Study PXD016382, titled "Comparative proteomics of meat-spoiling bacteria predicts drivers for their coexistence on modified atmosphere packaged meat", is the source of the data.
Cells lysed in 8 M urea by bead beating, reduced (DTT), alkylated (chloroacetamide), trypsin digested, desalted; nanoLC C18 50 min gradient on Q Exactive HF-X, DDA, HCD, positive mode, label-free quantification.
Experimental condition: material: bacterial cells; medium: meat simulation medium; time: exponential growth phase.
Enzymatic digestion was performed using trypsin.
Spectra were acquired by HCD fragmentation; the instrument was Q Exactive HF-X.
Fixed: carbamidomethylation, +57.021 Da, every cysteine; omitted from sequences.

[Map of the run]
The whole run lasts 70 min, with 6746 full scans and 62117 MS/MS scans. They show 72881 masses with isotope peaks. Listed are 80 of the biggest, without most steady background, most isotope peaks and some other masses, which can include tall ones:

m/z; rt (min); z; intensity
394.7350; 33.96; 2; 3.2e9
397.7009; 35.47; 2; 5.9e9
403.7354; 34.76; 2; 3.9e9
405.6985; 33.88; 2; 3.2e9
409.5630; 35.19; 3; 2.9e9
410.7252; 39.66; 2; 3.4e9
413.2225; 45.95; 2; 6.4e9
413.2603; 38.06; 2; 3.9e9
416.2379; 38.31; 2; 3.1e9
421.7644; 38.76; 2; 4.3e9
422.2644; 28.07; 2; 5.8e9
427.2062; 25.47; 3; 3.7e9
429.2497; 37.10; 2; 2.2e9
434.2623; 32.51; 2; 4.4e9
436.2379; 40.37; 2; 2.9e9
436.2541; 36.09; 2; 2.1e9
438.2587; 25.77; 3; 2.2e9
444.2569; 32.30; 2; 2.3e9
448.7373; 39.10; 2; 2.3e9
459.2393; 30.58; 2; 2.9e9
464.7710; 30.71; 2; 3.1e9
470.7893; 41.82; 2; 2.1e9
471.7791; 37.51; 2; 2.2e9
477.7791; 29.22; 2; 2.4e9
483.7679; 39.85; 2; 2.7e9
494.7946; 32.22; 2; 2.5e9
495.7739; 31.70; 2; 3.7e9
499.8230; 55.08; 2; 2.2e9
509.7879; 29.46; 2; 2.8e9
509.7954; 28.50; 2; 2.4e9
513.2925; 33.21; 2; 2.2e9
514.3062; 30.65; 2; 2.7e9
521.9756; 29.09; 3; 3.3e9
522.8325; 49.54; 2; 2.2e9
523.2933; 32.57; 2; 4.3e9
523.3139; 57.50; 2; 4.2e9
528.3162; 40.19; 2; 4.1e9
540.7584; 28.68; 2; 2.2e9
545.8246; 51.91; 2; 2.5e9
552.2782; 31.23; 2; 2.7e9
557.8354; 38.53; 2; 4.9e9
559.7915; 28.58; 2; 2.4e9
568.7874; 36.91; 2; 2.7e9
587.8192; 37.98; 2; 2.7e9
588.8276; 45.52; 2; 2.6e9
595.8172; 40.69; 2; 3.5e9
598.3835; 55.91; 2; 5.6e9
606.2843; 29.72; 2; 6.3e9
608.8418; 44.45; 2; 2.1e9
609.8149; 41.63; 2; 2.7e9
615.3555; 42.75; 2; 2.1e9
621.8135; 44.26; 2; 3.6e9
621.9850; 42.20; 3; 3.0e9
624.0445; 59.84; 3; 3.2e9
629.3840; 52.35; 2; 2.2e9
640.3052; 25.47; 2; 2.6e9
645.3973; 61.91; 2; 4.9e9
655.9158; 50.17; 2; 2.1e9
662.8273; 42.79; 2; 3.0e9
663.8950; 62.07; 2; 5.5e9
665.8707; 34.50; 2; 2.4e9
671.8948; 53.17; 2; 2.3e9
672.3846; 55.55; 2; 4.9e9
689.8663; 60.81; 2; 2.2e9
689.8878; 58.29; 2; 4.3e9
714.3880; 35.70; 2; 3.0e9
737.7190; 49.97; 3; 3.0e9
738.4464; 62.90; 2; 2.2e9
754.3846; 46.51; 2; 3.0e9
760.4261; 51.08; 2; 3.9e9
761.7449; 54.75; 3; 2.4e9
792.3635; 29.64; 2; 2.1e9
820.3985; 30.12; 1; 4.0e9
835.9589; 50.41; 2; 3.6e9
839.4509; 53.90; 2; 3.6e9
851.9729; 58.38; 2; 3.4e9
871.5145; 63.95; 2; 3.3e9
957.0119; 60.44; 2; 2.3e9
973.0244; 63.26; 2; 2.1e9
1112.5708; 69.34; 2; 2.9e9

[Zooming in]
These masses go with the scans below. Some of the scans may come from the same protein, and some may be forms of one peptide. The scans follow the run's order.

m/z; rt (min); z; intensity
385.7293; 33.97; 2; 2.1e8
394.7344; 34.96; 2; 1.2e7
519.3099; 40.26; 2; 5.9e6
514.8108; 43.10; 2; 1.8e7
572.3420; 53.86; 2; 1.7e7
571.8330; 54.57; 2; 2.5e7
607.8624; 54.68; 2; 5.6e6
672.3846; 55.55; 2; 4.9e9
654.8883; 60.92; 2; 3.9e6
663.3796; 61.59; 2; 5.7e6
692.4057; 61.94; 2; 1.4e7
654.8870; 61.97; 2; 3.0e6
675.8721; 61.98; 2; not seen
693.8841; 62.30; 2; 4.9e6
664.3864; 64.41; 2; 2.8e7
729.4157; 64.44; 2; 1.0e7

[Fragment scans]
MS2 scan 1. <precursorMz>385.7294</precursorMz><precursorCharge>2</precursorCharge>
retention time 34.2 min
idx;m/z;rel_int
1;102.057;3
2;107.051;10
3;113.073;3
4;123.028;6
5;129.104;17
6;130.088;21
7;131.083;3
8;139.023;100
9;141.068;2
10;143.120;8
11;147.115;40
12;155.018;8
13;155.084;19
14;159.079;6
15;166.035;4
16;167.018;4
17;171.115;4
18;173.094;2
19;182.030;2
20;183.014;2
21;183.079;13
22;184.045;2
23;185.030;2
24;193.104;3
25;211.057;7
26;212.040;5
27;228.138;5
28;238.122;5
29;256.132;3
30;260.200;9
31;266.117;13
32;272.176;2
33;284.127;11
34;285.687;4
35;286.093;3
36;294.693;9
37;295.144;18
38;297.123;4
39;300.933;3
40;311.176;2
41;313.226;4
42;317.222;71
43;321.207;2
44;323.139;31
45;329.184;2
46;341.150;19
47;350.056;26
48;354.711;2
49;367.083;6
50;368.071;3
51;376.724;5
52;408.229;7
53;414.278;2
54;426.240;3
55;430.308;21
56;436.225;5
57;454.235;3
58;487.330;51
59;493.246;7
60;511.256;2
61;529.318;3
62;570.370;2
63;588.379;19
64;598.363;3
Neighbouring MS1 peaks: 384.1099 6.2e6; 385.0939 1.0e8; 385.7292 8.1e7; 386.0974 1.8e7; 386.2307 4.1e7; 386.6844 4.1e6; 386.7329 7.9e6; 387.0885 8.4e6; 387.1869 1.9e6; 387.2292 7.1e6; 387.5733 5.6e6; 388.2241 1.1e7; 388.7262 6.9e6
Interpreted peaks: [(147.115, "y(1)"), (260.200, "y(2)"), (317.222, "y(3)"), (430.308, "y(4)"), (487.330, "y(5)"), (588.379, "y(6)"), (294.693, "y(6)^2"), (183.079, "b(2)"), (284.127, "b(3)"), (341.150, "b(4)"), (454.235, "b(5)"), (511.256, "b(6)"), (129.104, "y(1)-18"), (130.088, "y(1)-17"), (570.370, "y(6)-18"), (285.687, "y(6)-18^2"), (321.207, "y(7)-18^2"), (266.117, "b(3)-18"), (323.139, "b(4)-18"), (436.225, "b(5)-18"), (493.246, "b(6)-18"), (155.084, "a(2)"), (256.132, "a(3)"), (426.240, "a(5)"), (376.724, "parent-18^2"), (131.083, "int. TG-28"), (141.068, "int. TG-18"), (143.120, "int. GL-28"), (159.079, "int. TG"), (171.115, "int. GL"), (173.094, "int. AT"), (228.138, "int. GLG"), (329.184, "int. TGLG"), (102.057, "E immonium")]
Possible sequences:
1) (pyro)-EATGLGLK	likely
Source protein: Large ribosomal subunit protein bL12 (rplL, A0A2R7ZU75), if the peptide is right

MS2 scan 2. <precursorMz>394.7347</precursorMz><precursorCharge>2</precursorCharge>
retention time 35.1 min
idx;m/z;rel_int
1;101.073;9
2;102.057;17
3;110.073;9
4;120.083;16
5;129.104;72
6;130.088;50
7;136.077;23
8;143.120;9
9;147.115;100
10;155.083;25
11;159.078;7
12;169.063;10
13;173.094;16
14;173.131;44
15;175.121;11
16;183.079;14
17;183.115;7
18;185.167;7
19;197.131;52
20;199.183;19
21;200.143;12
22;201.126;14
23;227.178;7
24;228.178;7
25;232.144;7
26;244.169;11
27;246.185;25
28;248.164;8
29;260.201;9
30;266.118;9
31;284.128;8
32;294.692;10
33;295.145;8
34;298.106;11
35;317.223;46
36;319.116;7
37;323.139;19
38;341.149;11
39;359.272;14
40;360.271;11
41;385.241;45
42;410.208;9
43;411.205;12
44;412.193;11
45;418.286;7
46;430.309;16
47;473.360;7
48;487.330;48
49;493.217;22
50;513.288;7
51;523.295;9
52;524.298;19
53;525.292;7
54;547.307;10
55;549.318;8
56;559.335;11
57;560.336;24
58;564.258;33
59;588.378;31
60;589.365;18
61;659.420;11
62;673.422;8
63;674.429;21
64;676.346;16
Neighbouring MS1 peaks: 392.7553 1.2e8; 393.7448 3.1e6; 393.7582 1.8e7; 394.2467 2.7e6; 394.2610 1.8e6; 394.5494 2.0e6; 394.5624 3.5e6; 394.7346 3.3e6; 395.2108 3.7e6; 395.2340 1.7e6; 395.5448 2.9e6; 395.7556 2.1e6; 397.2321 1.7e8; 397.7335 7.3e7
Interpreted peaks: [(147.115, "y(1)"), (260.201, "y(2)"), (317.223, "y(3)"), (430.309, "y(4)"), (487.330, "y(5)"), (244.169, "y(5)^2"), (588.378, "y(6)"), (294.692, "y(6)^2"), (659.420, "y(7)"), (129.104, "y(1)-18"), (130.088, "y(1)-17"), (183.079, "b(2)-18"), (284.128, "b(3)-18"), (341.149, "b(4)-18"), (102.057, "a(1)"), (173.094, "a(2)")]
Possible sequences:
1) EATGLGLK	near certain
Source protein: Large ribosomal subunit protein bL12 (rplL, A0A2R7ZU75)

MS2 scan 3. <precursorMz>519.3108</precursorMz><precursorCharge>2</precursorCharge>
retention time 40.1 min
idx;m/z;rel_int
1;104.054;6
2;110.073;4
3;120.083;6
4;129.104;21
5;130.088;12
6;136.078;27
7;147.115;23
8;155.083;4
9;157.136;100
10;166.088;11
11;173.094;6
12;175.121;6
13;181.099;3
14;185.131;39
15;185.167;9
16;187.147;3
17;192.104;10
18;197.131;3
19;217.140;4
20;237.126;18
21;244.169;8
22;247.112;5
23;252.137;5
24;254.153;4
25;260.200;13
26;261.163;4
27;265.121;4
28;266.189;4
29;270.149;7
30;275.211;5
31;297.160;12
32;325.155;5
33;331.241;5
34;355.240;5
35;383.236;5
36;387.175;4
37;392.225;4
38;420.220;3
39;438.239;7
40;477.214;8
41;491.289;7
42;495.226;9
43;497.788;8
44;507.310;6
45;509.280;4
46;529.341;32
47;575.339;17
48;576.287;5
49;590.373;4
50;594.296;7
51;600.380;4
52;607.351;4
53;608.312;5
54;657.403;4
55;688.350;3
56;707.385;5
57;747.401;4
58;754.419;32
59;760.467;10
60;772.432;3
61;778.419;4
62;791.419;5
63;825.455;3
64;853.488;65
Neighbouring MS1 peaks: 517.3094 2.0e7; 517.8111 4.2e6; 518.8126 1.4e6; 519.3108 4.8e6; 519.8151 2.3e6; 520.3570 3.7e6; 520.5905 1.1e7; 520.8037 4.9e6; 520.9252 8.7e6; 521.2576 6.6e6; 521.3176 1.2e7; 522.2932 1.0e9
Interpreted peaks: [(147.115, "y(1)"), (260.200, "y(2)"), (331.241, "y(3)"), (529.341, "y(5)"), (600.380, "y(6)"), (657.403, "y(7)"), (754.419, "y(8)"), (853.488, "y(9)"), (185.131, "b(2)"), (438.239, "b(5)"), (509.280, "b(6)"), (707.385, "b(8)"), (778.419, "b(9)"), (129.104, "y(1)-18"), (130.088, "y(1)-17"), (266.189, "b(3)-18"), (157.136, "a(2)"), (155.083, "int. TA-18"), (173.094, "int. TA"), (252.137, "int. APT-18"), (270.149, "int. APT"), (325.155, "int. VD(-h2o)GA"), (383.236, "int. PTAI")]
Possible sequences:
1) ALVD(-h2o)GAPTAIK	toss-up
2) ALVD(-h2o)GAPTALK	toss-up
Source protein: Large ribosomal subunit protein bL12 (rplL, A0A2R7ZU75)

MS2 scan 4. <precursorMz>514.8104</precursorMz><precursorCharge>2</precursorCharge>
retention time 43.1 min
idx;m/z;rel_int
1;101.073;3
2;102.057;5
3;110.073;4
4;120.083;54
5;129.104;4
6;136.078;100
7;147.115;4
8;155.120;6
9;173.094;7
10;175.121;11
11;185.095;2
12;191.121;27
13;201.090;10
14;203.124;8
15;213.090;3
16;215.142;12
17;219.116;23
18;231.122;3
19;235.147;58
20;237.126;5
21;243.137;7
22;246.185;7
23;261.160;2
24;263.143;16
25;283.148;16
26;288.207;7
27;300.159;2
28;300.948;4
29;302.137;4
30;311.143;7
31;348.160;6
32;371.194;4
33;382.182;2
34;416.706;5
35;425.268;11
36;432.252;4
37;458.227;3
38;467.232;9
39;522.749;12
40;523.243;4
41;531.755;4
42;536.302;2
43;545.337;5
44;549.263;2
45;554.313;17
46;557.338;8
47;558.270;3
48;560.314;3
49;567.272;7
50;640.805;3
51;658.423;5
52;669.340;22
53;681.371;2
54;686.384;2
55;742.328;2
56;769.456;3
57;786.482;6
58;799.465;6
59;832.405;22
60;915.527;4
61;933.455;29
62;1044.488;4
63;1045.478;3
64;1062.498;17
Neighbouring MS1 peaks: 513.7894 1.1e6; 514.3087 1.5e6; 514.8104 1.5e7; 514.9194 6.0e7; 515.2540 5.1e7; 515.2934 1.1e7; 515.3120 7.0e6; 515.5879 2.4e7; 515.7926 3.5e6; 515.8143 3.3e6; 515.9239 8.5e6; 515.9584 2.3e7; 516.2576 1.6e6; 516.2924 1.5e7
Interpreted peaks: [(147.115, "y(1)"), (246.185, "y(2)"), (432.252, "y(4)"), (545.337, "y(5)"), (658.423, "y(6)"), (786.482, "y(7)"), (915.527, "y(8)"), (243.137, "b(2)"), (371.194, "b(3)"), (129.104, "y(1)-18"), (769.456, "y(7)-17"), (215.142, "a(2)"), (101.073, "Q immonium"), (102.057, "E immonium")]
Possible sequences:
1) IEQIIADVK	very likely
Source protein: Large ribosomal subunit protein bL12 (rplL, A0A2R7ZU75)

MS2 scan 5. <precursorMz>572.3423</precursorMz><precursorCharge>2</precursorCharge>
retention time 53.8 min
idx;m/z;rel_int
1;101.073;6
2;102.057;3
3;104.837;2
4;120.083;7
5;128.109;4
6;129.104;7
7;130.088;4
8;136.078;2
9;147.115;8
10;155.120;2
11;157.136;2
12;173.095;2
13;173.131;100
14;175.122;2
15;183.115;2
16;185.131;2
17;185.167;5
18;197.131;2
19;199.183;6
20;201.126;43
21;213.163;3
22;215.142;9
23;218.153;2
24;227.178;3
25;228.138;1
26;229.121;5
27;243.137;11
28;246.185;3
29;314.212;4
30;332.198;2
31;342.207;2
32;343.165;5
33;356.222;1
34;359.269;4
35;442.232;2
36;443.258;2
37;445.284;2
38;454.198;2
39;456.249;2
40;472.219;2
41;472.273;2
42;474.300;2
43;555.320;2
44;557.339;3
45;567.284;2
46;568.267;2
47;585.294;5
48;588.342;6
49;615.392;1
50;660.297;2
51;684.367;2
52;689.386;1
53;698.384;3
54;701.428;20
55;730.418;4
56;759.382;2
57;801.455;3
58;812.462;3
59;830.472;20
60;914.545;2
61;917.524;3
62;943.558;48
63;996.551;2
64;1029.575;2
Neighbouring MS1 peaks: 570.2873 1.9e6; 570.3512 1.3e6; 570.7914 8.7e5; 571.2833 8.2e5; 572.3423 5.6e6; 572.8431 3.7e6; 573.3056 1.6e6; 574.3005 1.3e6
Interpreted peaks: [(147.115, "y(1)"), (246.185, "y(2)"), (359.269, "y(3)"), (474.300, "y(4)"), (588.342, "y(5)"), (701.428, "y(6)"), (830.472, "y(7)"), (943.558, "y(8)"), (201.126, "b(2)"), (314.212, "b(3)"), (443.258, "b(4)"), (129.104, "y(1)-18"), (130.088, "y(1)-17"), (812.462, "y(7)-18"), (183.115, "b(2)-18"), (173.131, "a(2)"), (185.167, "int. VL-28"), (213.163, "int. VL"), (215.142, "int. LE-28"), (228.138, "int. LN"), (229.121, "int. DL"), (243.137, "int. LE"), (342.207, "int. VLE"), (343.165, "int. LND"), (356.222, "int. LEL"), (442.232, "int. NDLV"), (456.249, "int. LNDL"), (102.057, "E immonium")]
Possible sequences:
1) TVLELNDLVK	near certain
Source protein: Large ribosomal subunit protein bL12 (rplL, A0A2R7ZU75)

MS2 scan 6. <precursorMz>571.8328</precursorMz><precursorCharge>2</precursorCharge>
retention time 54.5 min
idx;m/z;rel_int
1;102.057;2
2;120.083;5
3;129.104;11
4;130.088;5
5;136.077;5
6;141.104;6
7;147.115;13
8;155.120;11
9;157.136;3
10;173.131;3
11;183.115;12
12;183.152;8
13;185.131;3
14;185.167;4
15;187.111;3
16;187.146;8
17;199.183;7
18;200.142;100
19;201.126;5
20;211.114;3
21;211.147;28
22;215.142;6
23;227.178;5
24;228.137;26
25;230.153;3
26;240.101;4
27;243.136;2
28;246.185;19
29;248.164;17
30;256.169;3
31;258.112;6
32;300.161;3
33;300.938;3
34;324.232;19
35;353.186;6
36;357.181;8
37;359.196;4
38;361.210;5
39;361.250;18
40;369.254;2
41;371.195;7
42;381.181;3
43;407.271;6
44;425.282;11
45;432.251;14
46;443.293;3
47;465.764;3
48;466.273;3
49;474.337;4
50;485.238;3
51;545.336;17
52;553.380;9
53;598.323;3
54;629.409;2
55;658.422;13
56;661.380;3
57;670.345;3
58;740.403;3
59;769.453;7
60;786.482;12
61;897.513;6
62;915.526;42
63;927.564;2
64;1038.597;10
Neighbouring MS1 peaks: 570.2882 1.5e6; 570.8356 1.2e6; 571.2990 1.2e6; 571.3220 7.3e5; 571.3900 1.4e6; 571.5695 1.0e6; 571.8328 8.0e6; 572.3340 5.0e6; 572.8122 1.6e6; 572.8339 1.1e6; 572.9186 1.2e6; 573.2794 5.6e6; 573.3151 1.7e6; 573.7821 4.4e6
Against scan 4, the neutral mass is about 114.04 Da heavier. Shared peaks include that scan's y(1), y(2), y(4), y(5), y(6), y(7) and y(8). Moved by the same mass: scan 4's b(2) to 357.181 (b(3) here), b(3) to 485.238 (b(4) here).
Interpreted peaks: [(147.115, "y(1)"), (246.185, "y(2)"), (361.210, "y(3)"), (432.251, "y(4)"), (545.336, "y(5)"), (658.422, "y(6)"), (786.482, "y(7)"), (915.526, "y(8)"), (228.137, "b(2)"), (357.181, "b(3)"), (485.238, "b(4)"), (598.323, "b(5)"), (129.104, "y(1)-18"), (130.088, "y(1)-17"), (769.453, "y(7)-17"), (897.513, "y(8)-18"), (200.142, "a(2)"), (157.136, "int. IA-28"), (185.131, "int. IA"), (199.183, "int. II-28"), (215.142, "int. IE-28"), (227.178, "int. II"), (240.101, "int. EQ-18"), (243.136, "int. IE"), (258.112, "int. EQ"), (300.161, "int. IAD"), (353.186, "int. IEQ-18"), (371.195, "int. IEQ"), (102.057, "E immonium")]
Possible sequences:
1) NIEQIIADVK	near certain
Source protein: Large ribosomal subunit protein bL12 (rplL, A0A2R7ZU75)

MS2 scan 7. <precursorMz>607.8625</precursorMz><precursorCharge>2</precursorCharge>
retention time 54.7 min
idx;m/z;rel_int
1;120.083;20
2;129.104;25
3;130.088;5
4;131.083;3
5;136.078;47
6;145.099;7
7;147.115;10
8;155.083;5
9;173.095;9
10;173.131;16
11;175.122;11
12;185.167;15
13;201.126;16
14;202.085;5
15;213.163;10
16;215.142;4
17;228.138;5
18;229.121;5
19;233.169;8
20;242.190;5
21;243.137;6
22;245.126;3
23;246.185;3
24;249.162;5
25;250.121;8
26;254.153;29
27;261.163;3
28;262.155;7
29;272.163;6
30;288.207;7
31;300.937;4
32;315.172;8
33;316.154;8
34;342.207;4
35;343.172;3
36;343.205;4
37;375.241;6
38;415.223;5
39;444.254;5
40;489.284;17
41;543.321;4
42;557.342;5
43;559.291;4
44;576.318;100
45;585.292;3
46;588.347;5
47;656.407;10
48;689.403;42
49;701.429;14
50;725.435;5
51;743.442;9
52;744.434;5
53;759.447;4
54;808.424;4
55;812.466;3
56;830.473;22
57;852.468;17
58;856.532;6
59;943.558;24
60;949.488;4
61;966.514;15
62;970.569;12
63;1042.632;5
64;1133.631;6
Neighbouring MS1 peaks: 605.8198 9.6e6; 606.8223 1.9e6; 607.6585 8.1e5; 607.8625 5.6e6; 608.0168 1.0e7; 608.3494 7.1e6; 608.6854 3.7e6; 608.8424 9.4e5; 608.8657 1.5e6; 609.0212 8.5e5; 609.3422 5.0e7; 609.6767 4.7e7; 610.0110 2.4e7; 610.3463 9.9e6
Compared with scan 5, this peptide measures about 71.04 Da heavier. Shared peaks include scan 5's y(1), y(2), y(5), y(6), y(7) and y(8). Shifted by that mass: scan 5's b(2) to 272.163 (b(3) here).
Interpreted peaks: [(147.115, "y(1)"), (246.185, "y(2)"), (588.347, "y(5)"), (701.429, "y(6)"), (830.473, "y(7)"), (943.558, "y(8)"), (1042.632, "y(9)"), (173.095, "b(2)"), (272.163, "b(3)"), (129.104, "y(1)-18"), (130.088, "y(1)-17"), (812.466, "y(7)-18"), (155.083, "b(2)-18"), (254.153, "b(3)-18"), (145.099, "a(2)"), (342.207, "int. VLE")]
Possible sequences:
1) ATVLELNDLVK	near certain
Source protein: Large ribosomal subunit protein bL12 (rplL, A0A2R7ZU75)

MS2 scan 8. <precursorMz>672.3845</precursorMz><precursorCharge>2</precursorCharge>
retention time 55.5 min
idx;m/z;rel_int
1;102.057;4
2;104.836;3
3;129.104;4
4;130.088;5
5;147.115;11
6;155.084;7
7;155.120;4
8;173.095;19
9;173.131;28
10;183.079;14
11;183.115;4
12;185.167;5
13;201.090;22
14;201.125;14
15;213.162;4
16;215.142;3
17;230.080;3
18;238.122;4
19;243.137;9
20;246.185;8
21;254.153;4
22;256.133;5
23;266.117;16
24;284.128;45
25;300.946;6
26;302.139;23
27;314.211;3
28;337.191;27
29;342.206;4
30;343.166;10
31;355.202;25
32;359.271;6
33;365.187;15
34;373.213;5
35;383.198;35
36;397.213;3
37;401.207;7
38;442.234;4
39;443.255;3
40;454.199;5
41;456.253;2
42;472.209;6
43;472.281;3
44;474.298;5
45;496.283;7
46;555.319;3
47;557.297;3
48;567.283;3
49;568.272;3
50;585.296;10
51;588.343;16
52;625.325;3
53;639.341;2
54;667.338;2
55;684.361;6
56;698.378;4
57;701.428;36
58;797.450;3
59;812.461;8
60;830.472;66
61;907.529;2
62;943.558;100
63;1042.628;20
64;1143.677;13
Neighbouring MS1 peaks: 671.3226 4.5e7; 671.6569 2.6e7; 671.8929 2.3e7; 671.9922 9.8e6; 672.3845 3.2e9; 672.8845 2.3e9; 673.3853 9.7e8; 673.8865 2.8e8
Compared with scan 7, this peptide measures about 129.04 Da heavier. Recurring here: scan 7's y(1), y(2), y(5), y(6), y(7), y(8) and y(9). Moved by the same mass: that scan's b(2) to 302.139 (b(3) here), b(3) to 401.207 (b(4) here).
Interpreted peaks: [(147.115, "y(1)"), (246.185, "y(2)"), (359.271, "y(3)"), (474.298, "y(4)"), (588.343, "y(5)"), (701.428, "y(6)"), (830.472, "y(7)"), (943.558, "y(8)"), (472.281, "y(8)^2"), (1042.628, "y(9)"), (1143.677, "y(10)"), (201.090, "b(2)"), (302.139, "b(3)"), (401.207, "b(4)"), (129.104, "y(1)-18"), (130.088, "y(1)-17"), (812.461, "y(7)-18"), (183.079, "b(2)-18"), (284.128, "b(3)-18"), (383.198, "b(4)-18"), (496.283, "b(5)-18"), (625.325, "b(6)-18"), (102.057, "a(1)"), (173.095, "a(2)"), (373.213, "a(4)"), (173.131, "int. TV-28"), (183.115, "int. TV-18"), (185.167, "int. VL-28"), (201.125, "int. TV"), (213.162, "int. VL"), (215.142, "int. LE-28"), (230.080, "int. ND"), (243.137, "int. LE"), (314.211, "int. TVL"), (342.206, "int. VLE"), (343.166, "int. LND"), (442.234, "int. NDLV"), (443.255, "int. TVLE"), (456.253, "int. LNDL"), (472.209, "int. ELND")]
Possible sequences:
1) EATVLELNDLVK	near certain
Source protein: Large ribosomal subunit protein bL12 (rplL, A0A2R7ZU75)

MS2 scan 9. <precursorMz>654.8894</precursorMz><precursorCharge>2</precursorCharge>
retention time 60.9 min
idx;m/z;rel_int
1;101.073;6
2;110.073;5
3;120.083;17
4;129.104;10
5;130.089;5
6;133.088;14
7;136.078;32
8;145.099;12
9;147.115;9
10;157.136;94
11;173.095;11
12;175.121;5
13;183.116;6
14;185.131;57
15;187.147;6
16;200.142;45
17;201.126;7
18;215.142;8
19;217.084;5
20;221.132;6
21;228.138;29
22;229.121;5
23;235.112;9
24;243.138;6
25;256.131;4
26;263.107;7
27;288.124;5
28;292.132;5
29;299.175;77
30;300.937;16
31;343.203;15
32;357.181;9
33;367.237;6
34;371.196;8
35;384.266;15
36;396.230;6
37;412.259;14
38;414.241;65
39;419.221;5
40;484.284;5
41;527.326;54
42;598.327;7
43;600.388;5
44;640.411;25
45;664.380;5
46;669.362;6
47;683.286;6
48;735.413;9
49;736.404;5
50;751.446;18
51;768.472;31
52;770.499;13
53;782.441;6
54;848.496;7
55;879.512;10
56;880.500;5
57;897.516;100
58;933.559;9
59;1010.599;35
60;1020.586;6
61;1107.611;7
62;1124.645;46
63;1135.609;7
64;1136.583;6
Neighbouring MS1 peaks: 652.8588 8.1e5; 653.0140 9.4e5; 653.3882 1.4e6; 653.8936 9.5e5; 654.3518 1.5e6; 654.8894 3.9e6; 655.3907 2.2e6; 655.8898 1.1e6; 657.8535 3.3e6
Interpreted peaks: [(147.115, "y(1)"), (343.203, "y(3)"), (414.241, "y(4)"), (527.326, "y(5)"), (640.411, "y(6)"), (768.472, "y(7)"), (897.516, "y(8)"), (1010.599, "y(9)"), (1124.645, "y(10)"), (185.131, "b(2)"), (299.175, "b(3)"), (412.259, "b(4)"), (669.362, "b(6)"), (129.104, "y(1)-18"), (130.089, "y(1)-17"), (396.230, "y(4)-18"), (751.446, "y(7)-17"), (879.512, "y(8)-18"), (1107.611, "y(10)-17"), (157.136, "a(2)"), (384.266, "a(4)"), (200.142, "int. LN-28"), (215.142, "int. IE-28"), (228.138, "int. LN"), (243.138, "int. IE"), (357.181, "int. NIE"), (371.196, "int. IEQ"), (484.284, "int. IEQI"), (101.073, "Q immonium")]
Possible sequences:
1) ALNIEQIIAD(-h2o)VK	very likely
Source protein: Large ribosomal subunit protein bL12 (rplL, A0A2R7ZU75)

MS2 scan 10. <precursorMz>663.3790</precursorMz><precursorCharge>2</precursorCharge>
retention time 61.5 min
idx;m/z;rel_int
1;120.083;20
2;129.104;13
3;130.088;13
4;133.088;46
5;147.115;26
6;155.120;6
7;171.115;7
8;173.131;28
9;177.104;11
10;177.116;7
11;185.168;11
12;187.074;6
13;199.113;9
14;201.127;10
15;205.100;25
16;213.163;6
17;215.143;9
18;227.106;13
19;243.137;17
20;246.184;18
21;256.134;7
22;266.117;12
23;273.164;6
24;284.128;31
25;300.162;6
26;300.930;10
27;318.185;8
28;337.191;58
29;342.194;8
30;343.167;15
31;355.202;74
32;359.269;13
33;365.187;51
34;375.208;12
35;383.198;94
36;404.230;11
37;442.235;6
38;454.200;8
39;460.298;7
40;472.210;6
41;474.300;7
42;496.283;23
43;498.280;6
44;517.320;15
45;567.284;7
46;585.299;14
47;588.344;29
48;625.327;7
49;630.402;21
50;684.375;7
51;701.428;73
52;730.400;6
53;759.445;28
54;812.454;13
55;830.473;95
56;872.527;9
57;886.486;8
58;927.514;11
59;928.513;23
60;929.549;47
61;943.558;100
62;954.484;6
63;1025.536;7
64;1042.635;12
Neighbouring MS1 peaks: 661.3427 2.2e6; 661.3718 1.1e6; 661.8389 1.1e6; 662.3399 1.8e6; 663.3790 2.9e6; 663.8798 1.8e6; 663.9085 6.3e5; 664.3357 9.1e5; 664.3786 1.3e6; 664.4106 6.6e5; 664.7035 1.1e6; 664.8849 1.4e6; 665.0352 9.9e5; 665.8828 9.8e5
Against scan 8, this peptide measures about 18.01 Da lighter. Recurring here: that scan's y(2), y(3), y(4), y(5), y(6), y(7), y(8) and y(9). Moved by the same mass: that scan's b(3) to 284.128, b(4) to 383.198.
Interpreted peaks: [(147.115, "y(1)"), (246.184, "y(2)"), (359.269, "y(3)"), (474.300, "y(4)"), (588.344, "y(5)"), (701.428, "y(6)"), (830.473, "y(7)"), (943.558, "y(8)"), (1042.635, "y(9)"), (284.128, "b(3)"), (383.198, "b(4)"), (496.283, "b(5)"), (625.327, "b(6)"), (129.104, "y(1)-18"), (130.088, "y(1)-17"), (812.454, "y(7)-18"), (266.117, "b(3)-18"), (365.187, "b(4)-18"), (256.134, "a(3)"), (355.202, "a(4)"), (173.131, "int. TV-28"), (185.168, "int. VL-28"), (201.127, "int. TV"), (213.163, "int. VL"), (215.143, "int. LE-28"), (243.137, "int. LE"), (343.167, "int. LND"), (442.235, "int. NDLV"), (472.210, "int. ELND")]
Possible sequences:
1) (pyro)-EATVLELNDLVK	likely
Source protein: Large ribosomal subunit protein bL12 (rplL, A0A2R7ZU75), if the peptide is right

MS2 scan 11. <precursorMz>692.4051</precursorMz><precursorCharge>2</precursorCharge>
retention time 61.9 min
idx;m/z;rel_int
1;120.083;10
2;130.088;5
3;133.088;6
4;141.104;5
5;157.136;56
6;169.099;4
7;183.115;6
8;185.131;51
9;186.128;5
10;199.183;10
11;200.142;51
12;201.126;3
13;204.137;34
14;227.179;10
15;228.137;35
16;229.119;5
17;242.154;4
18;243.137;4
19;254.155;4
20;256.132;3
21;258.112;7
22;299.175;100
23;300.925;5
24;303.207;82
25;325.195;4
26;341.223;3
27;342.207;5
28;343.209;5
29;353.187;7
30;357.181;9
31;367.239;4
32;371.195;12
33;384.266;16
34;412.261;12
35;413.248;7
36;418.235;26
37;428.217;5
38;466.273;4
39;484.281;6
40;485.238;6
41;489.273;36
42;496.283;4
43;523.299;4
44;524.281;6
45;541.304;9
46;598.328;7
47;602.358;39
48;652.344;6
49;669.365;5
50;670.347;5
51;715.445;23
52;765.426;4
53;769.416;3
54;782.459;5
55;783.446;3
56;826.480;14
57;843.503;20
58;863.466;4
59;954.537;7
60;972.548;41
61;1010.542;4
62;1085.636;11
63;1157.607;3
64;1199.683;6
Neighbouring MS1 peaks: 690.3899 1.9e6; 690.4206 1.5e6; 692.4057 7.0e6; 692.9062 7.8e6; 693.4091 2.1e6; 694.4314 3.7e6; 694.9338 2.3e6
Interpreted peaks: none
Possible sequences: unassigned

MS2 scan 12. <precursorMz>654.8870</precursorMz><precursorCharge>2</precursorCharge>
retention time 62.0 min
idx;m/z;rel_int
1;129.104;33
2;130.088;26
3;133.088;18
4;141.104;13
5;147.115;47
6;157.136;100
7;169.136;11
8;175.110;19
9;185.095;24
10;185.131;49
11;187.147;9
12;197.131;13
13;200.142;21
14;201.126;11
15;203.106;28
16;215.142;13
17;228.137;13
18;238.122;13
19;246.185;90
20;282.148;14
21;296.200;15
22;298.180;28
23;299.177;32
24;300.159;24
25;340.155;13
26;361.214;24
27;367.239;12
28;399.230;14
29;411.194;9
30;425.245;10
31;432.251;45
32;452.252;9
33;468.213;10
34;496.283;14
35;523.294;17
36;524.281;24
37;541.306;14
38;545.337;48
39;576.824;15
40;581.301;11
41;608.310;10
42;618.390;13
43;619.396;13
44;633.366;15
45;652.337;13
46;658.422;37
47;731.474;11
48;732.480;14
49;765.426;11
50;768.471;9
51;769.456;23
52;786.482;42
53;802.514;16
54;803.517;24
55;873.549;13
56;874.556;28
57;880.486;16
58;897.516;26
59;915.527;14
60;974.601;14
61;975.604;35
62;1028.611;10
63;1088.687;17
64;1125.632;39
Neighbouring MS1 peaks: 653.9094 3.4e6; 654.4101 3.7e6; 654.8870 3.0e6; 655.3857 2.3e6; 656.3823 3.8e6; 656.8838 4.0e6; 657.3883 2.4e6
Same precursor as scan 9. A modification may sit on another residue here, which would move the fragments between the two sites. The peaks in common include scan 9's b(2), b(3), y(1) and y(8).
Interpreted peaks: [(147.115, "y(1)"), (246.185, "y(2)"), (361.214, "y(3)"), (432.251, "y(4)"), (545.337, "y(5)"), (658.422, "y(6)"), (786.482, "y(7)"), (897.516, "y(8)"), (185.131, "b(2)"), (299.177, "b(3)"), (523.294, "b(5)"), (129.104, "y(1)-18"), (130.088, "y(1)-17"), (768.471, "y(7)-18"), (769.456, "y(7)-17"), (880.486, "y(8)-17"), (282.148, "b(3)-17"), (157.136, "a(2)"), (200.142, "int. LN-28"), (228.137, "int. LN"), (300.159, "int. IAD"), (399.230, "int. IADV")]
Possible sequences:
1) ALNIE(-h2o)QIIADVK	likely
Source protein: Large ribosomal subunit protein bL12 (rplL, A0A2R7ZU75), if the peptide is right

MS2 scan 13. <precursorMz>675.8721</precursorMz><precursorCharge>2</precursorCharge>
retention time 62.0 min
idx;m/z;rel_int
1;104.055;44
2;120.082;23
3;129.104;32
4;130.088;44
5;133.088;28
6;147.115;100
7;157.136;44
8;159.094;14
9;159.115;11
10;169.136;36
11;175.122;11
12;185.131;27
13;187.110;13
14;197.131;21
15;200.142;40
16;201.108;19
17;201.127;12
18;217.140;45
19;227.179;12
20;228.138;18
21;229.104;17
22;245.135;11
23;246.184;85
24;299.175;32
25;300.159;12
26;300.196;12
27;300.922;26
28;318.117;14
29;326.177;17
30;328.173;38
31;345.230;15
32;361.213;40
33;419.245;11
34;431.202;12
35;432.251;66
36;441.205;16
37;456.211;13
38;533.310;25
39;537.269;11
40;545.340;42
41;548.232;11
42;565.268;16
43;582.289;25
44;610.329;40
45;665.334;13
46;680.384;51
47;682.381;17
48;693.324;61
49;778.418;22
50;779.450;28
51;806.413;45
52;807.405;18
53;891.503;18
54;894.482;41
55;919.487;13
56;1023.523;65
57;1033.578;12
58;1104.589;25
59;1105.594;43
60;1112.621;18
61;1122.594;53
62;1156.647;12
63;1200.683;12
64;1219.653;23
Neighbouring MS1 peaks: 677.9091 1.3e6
Compared with scan 9, the neutral mass is about 41.97 Da heavier. The peaks in common include that scan's b(2), b(3) and y(1).
Interpreted peaks: [(147.115, "y(1)"), (246.184, "y(2)"), (361.213, "y(3)"), (432.251, "y(4)"), (545.340, "y(5)"), (185.131, "b(2)"), (299.175, "b(3)"), (565.268, "b(5)"), (693.324, "b(6)"), (806.413, "b(7)"), (919.487, "b(8)"), (129.104, "y(1)-18"), (130.088, "y(1)-17"), (548.232, "b(5)-17"), (157.136, "a(2)"), (537.269, "a(5)"), (665.334, "a(6)"), (778.418, "a(7)"), (891.503, "a(8)"), (300.159, "int. IAD")]
Possible sequences:
1) ALNIEQIIADVK with an aluminium ion in place of three protons (+23.958 Da); the site is not settled	very likely
Source protein: Large ribosomal subunit protein bL12 (rplL, A0A2R7ZU75)

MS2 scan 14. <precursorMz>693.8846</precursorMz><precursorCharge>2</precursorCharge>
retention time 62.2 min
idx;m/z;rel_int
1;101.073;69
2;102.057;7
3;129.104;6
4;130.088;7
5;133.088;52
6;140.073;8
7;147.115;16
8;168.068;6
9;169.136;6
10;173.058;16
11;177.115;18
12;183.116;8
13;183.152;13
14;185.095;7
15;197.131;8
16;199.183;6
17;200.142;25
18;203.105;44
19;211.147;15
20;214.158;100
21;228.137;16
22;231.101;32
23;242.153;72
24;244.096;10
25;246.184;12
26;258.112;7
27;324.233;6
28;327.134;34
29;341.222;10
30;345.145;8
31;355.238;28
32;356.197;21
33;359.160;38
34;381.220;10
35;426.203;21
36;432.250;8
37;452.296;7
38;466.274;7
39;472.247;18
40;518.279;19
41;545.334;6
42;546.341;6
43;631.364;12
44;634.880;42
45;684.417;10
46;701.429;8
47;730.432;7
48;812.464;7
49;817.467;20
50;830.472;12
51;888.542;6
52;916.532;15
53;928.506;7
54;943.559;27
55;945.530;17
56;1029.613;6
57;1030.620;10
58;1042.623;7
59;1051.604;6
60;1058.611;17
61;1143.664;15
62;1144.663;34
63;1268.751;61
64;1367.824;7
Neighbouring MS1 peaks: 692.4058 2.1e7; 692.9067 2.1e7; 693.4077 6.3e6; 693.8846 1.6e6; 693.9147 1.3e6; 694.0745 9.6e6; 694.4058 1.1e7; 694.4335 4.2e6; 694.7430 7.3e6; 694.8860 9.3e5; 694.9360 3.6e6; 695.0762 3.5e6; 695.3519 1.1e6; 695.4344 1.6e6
Against scan 8, this peptide measures about 43.00 Da heavier. Recurring here: scan 8's y(1), y(2), y(6), y(7), y(8) and y(9). Moved by the same mass: that scan's b(2) to 244.096, b(3) to 345.145.
Interpreted peaks: [(147.115, "y(1)"), (246.184, "y(2)"), (701.429, "y(6)"), (830.472, "y(7)"), (943.559, "y(8)"), (1042.623, "y(9)"), (173.058, "b(1)"), (244.096, "b(2)"), (345.145, "b(3)"), (129.104, "y(1)-18"), (130.088, "y(1)-17"), (812.464, "y(7)-18"), (327.134, "b(3)-18"), (426.203, "b(4)-18"), (102.057, "E immonium")]
Possible sequences:
1) (carb)-EATVLELNDLVK	very likely
Source protein: Large ribosomal subunit protein bL12 (rplL, A0A2R7ZU75)

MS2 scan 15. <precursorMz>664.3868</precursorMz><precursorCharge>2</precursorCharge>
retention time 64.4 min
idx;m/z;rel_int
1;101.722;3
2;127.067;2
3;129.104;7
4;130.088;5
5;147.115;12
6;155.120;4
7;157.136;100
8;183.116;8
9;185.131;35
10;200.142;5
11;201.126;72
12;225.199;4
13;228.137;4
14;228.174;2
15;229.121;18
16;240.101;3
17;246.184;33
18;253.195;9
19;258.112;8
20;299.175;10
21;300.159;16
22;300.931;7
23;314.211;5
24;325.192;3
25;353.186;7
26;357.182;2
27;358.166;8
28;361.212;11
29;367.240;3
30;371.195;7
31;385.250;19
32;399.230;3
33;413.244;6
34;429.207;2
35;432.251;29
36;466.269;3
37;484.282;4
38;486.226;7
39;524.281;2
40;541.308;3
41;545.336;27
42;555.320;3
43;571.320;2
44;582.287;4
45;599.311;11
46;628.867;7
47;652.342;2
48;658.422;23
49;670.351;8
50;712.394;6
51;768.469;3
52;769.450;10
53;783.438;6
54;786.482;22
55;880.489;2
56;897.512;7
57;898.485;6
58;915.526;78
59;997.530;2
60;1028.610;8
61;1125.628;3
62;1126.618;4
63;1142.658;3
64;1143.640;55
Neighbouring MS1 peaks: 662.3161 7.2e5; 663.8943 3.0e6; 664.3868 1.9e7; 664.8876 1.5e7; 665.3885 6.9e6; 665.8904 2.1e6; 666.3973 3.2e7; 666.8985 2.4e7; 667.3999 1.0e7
Against scan 9, this peptide measures about 18.99 Da heavier. Recurring here: scan 9's b(2) and y(1). Moved by the same mass: that scan's y(10) to 1143.640.
Interpreted peaks: [(147.115, "y(1)"), (246.184, "y(2)"), (361.212, "y(3)"), (432.251, "y(4)"), (545.336, "y(5)"), (658.422, "y(6)"), (786.482, "y(7)"), (915.526, "y(8)"), (1028.610, "y(9)"), (1143.640, "y(10)"), (628.867, "y(11)^2"), (185.131, "b(2)"), (300.159, "b(3)"), (413.244, "b(4)"), (670.351, "b(6)"), (783.438, "b(7)"), (129.104, "y(1)-18"), (130.088, "y(1)-17"), (228.174, "y(2)-18"), (768.469, "y(7)-18"), (769.450, "y(7)-17"), (897.512, "y(8)-18"), (1125.628, "y(10)-18"), (1126.618, "y(10)-17"), (524.281, "b(5)-18"), (652.342, "b(6)-18"), (157.136, "a(2)"), (385.250, "a(4)"), (201.126, "int. LN(deam)-28"), (229.121, "int. LN(deam)"), (240.101, "int. EQ-18"), (258.112, "int. EQ"), (353.186, "int. IEQ-18"), (358.166, "int. N(deam)IE"), (371.195, "int. IEQ"), (399.230, "int. IADV"), (484.282, "int. IEQI"), (486.226, "int. N(deam)IEQ")]
Possible sequences:
1) ALN(deam)IEQIIADVK	near certain
Source protein: Large ribosomal subunit protein bL12 (rplL, A0A2R7ZU75)

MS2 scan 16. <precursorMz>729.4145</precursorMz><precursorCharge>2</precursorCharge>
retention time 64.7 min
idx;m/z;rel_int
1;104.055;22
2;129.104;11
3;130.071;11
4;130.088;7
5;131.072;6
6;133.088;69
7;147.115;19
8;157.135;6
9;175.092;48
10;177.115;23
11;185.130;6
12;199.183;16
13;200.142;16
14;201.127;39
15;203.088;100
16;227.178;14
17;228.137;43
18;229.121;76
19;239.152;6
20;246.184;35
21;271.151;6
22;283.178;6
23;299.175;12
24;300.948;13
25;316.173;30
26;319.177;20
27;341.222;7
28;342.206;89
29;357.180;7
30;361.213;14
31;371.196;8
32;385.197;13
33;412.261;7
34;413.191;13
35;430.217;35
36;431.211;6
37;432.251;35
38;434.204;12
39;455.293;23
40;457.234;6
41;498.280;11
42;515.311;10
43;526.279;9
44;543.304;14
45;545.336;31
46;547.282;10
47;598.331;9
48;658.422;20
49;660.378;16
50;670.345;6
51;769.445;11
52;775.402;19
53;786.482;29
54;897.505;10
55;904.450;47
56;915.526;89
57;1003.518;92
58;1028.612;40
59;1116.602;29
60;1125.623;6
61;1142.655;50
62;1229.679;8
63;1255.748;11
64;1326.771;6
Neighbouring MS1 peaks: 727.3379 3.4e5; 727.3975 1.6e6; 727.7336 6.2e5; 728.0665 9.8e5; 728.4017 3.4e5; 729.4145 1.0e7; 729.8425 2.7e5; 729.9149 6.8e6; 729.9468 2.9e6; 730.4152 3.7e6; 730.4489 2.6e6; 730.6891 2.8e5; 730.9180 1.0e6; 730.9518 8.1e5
Against scan 6, this peptide measures about 315.16 Da heavier. Shared peaks include scan 6's y(1), y(2), y(3), y(4), y(5), y(6), y(7) and y(8). Shifted by that mass: that scan's b(2) to 543.304 (b(5) here).
Interpreted peaks: [(147.115, "y(1)"), (246.184, "y(2)"), (361.213, "y(3)"), (432.251, "y(4)"), (545.336, "y(5)"), (658.422, "y(6)"), (786.482, "y(7)"), (915.526, "y(8)"), (1028.612, "y(9)"), (1142.655, "y(10)"), (1255.748, "y(11)"), (1326.771, "y(12)"), (203.088, "b(2)"), (316.173, "b(3)"), (430.217, "b(4)"), (543.304, "b(5)"), (129.104, "y(1)-18"), (130.088, "y(1)-17"), (1125.623, "y(10)-17"), (413.191, "b(4)-17"), (526.279, "b(5)-17"), (175.092, "a(2)"), (515.311, "a(5)"), (157.135, "int. AL-28"), (185.130, "int. AL"), (199.183, "int. II-28"), (200.142, "int. LN-28"), (227.178, "int. II"), (228.137, "int. LN"), (299.175, "int. ALN"), (341.222, "int. LNI"), (357.180, "int. NIE"), (371.196, "int. IEQ"), (412.261, "int. ALNI"), (104.055, "M immonium")]
Possible sequences:
1) MALNIEQIIADVK	near certain
Source protein: Large ribosomal subunit protein bL12 (rplL, A0A2R7ZU75)
Likely also present: DILIVEDIIDSGR, charge 2, m/z 729.41; its peaks: b(2) 229.121, y(3) 319.177, b(3) 342.206, y(4) 434.204, b(4) 455.293, y(6) 660.378, y(7) 775.402, y(8) 904.450, y(9) 1003.518, y(10) 1116.602

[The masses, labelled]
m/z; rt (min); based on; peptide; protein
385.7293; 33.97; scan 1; (pyro)-EATGLGLK (uncertain); rplL, if the peptide is right
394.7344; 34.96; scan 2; EATGLGLK; rplL
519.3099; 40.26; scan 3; ALVD(-h2o)GAPTAIK (I or L uncertain); rplL
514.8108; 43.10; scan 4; IEQIIADVK; rplL
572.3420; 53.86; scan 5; TVLELNDLVK; rplL
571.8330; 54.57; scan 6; NIEQIIADVK; rplL
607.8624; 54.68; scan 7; ATVLELNDLVK; rplL
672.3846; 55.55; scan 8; EATVLELNDLVK; rplL
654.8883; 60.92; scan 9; ALNIEQIIAD(-h2o)VK; rplL
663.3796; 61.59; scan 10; (pyro)-EATVLELNDLVK (uncertain); rplL, if the peptide is right
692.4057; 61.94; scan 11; unknown; -
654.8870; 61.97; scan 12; ALNIE(-h2o)QIIADVK (uncertain); rplL, if the peptide is right
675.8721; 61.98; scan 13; ALNIEQIIADVK plus an aluminium ion in place of three protons (+23.958 Da), site not determined; rplL
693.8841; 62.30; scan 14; (carb)-EATVLELNDLVK; rplL
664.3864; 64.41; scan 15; ALN(deam)IEQIIADVK; rplL
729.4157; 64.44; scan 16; MALNIEQIIADVK; rplL

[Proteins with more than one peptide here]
- Scans 2, 3, 4, 5, 6, 7, 8, 9, 13, 14, 15 and 16: 9 peptides of Large ribosomal subunit protein bL12 (rplL, A0A2R7ZU75). These scans cover residues 1-25, 75-82 and 86-96 of its 121 residues. Scans 1, 10 and 12 may belong here too.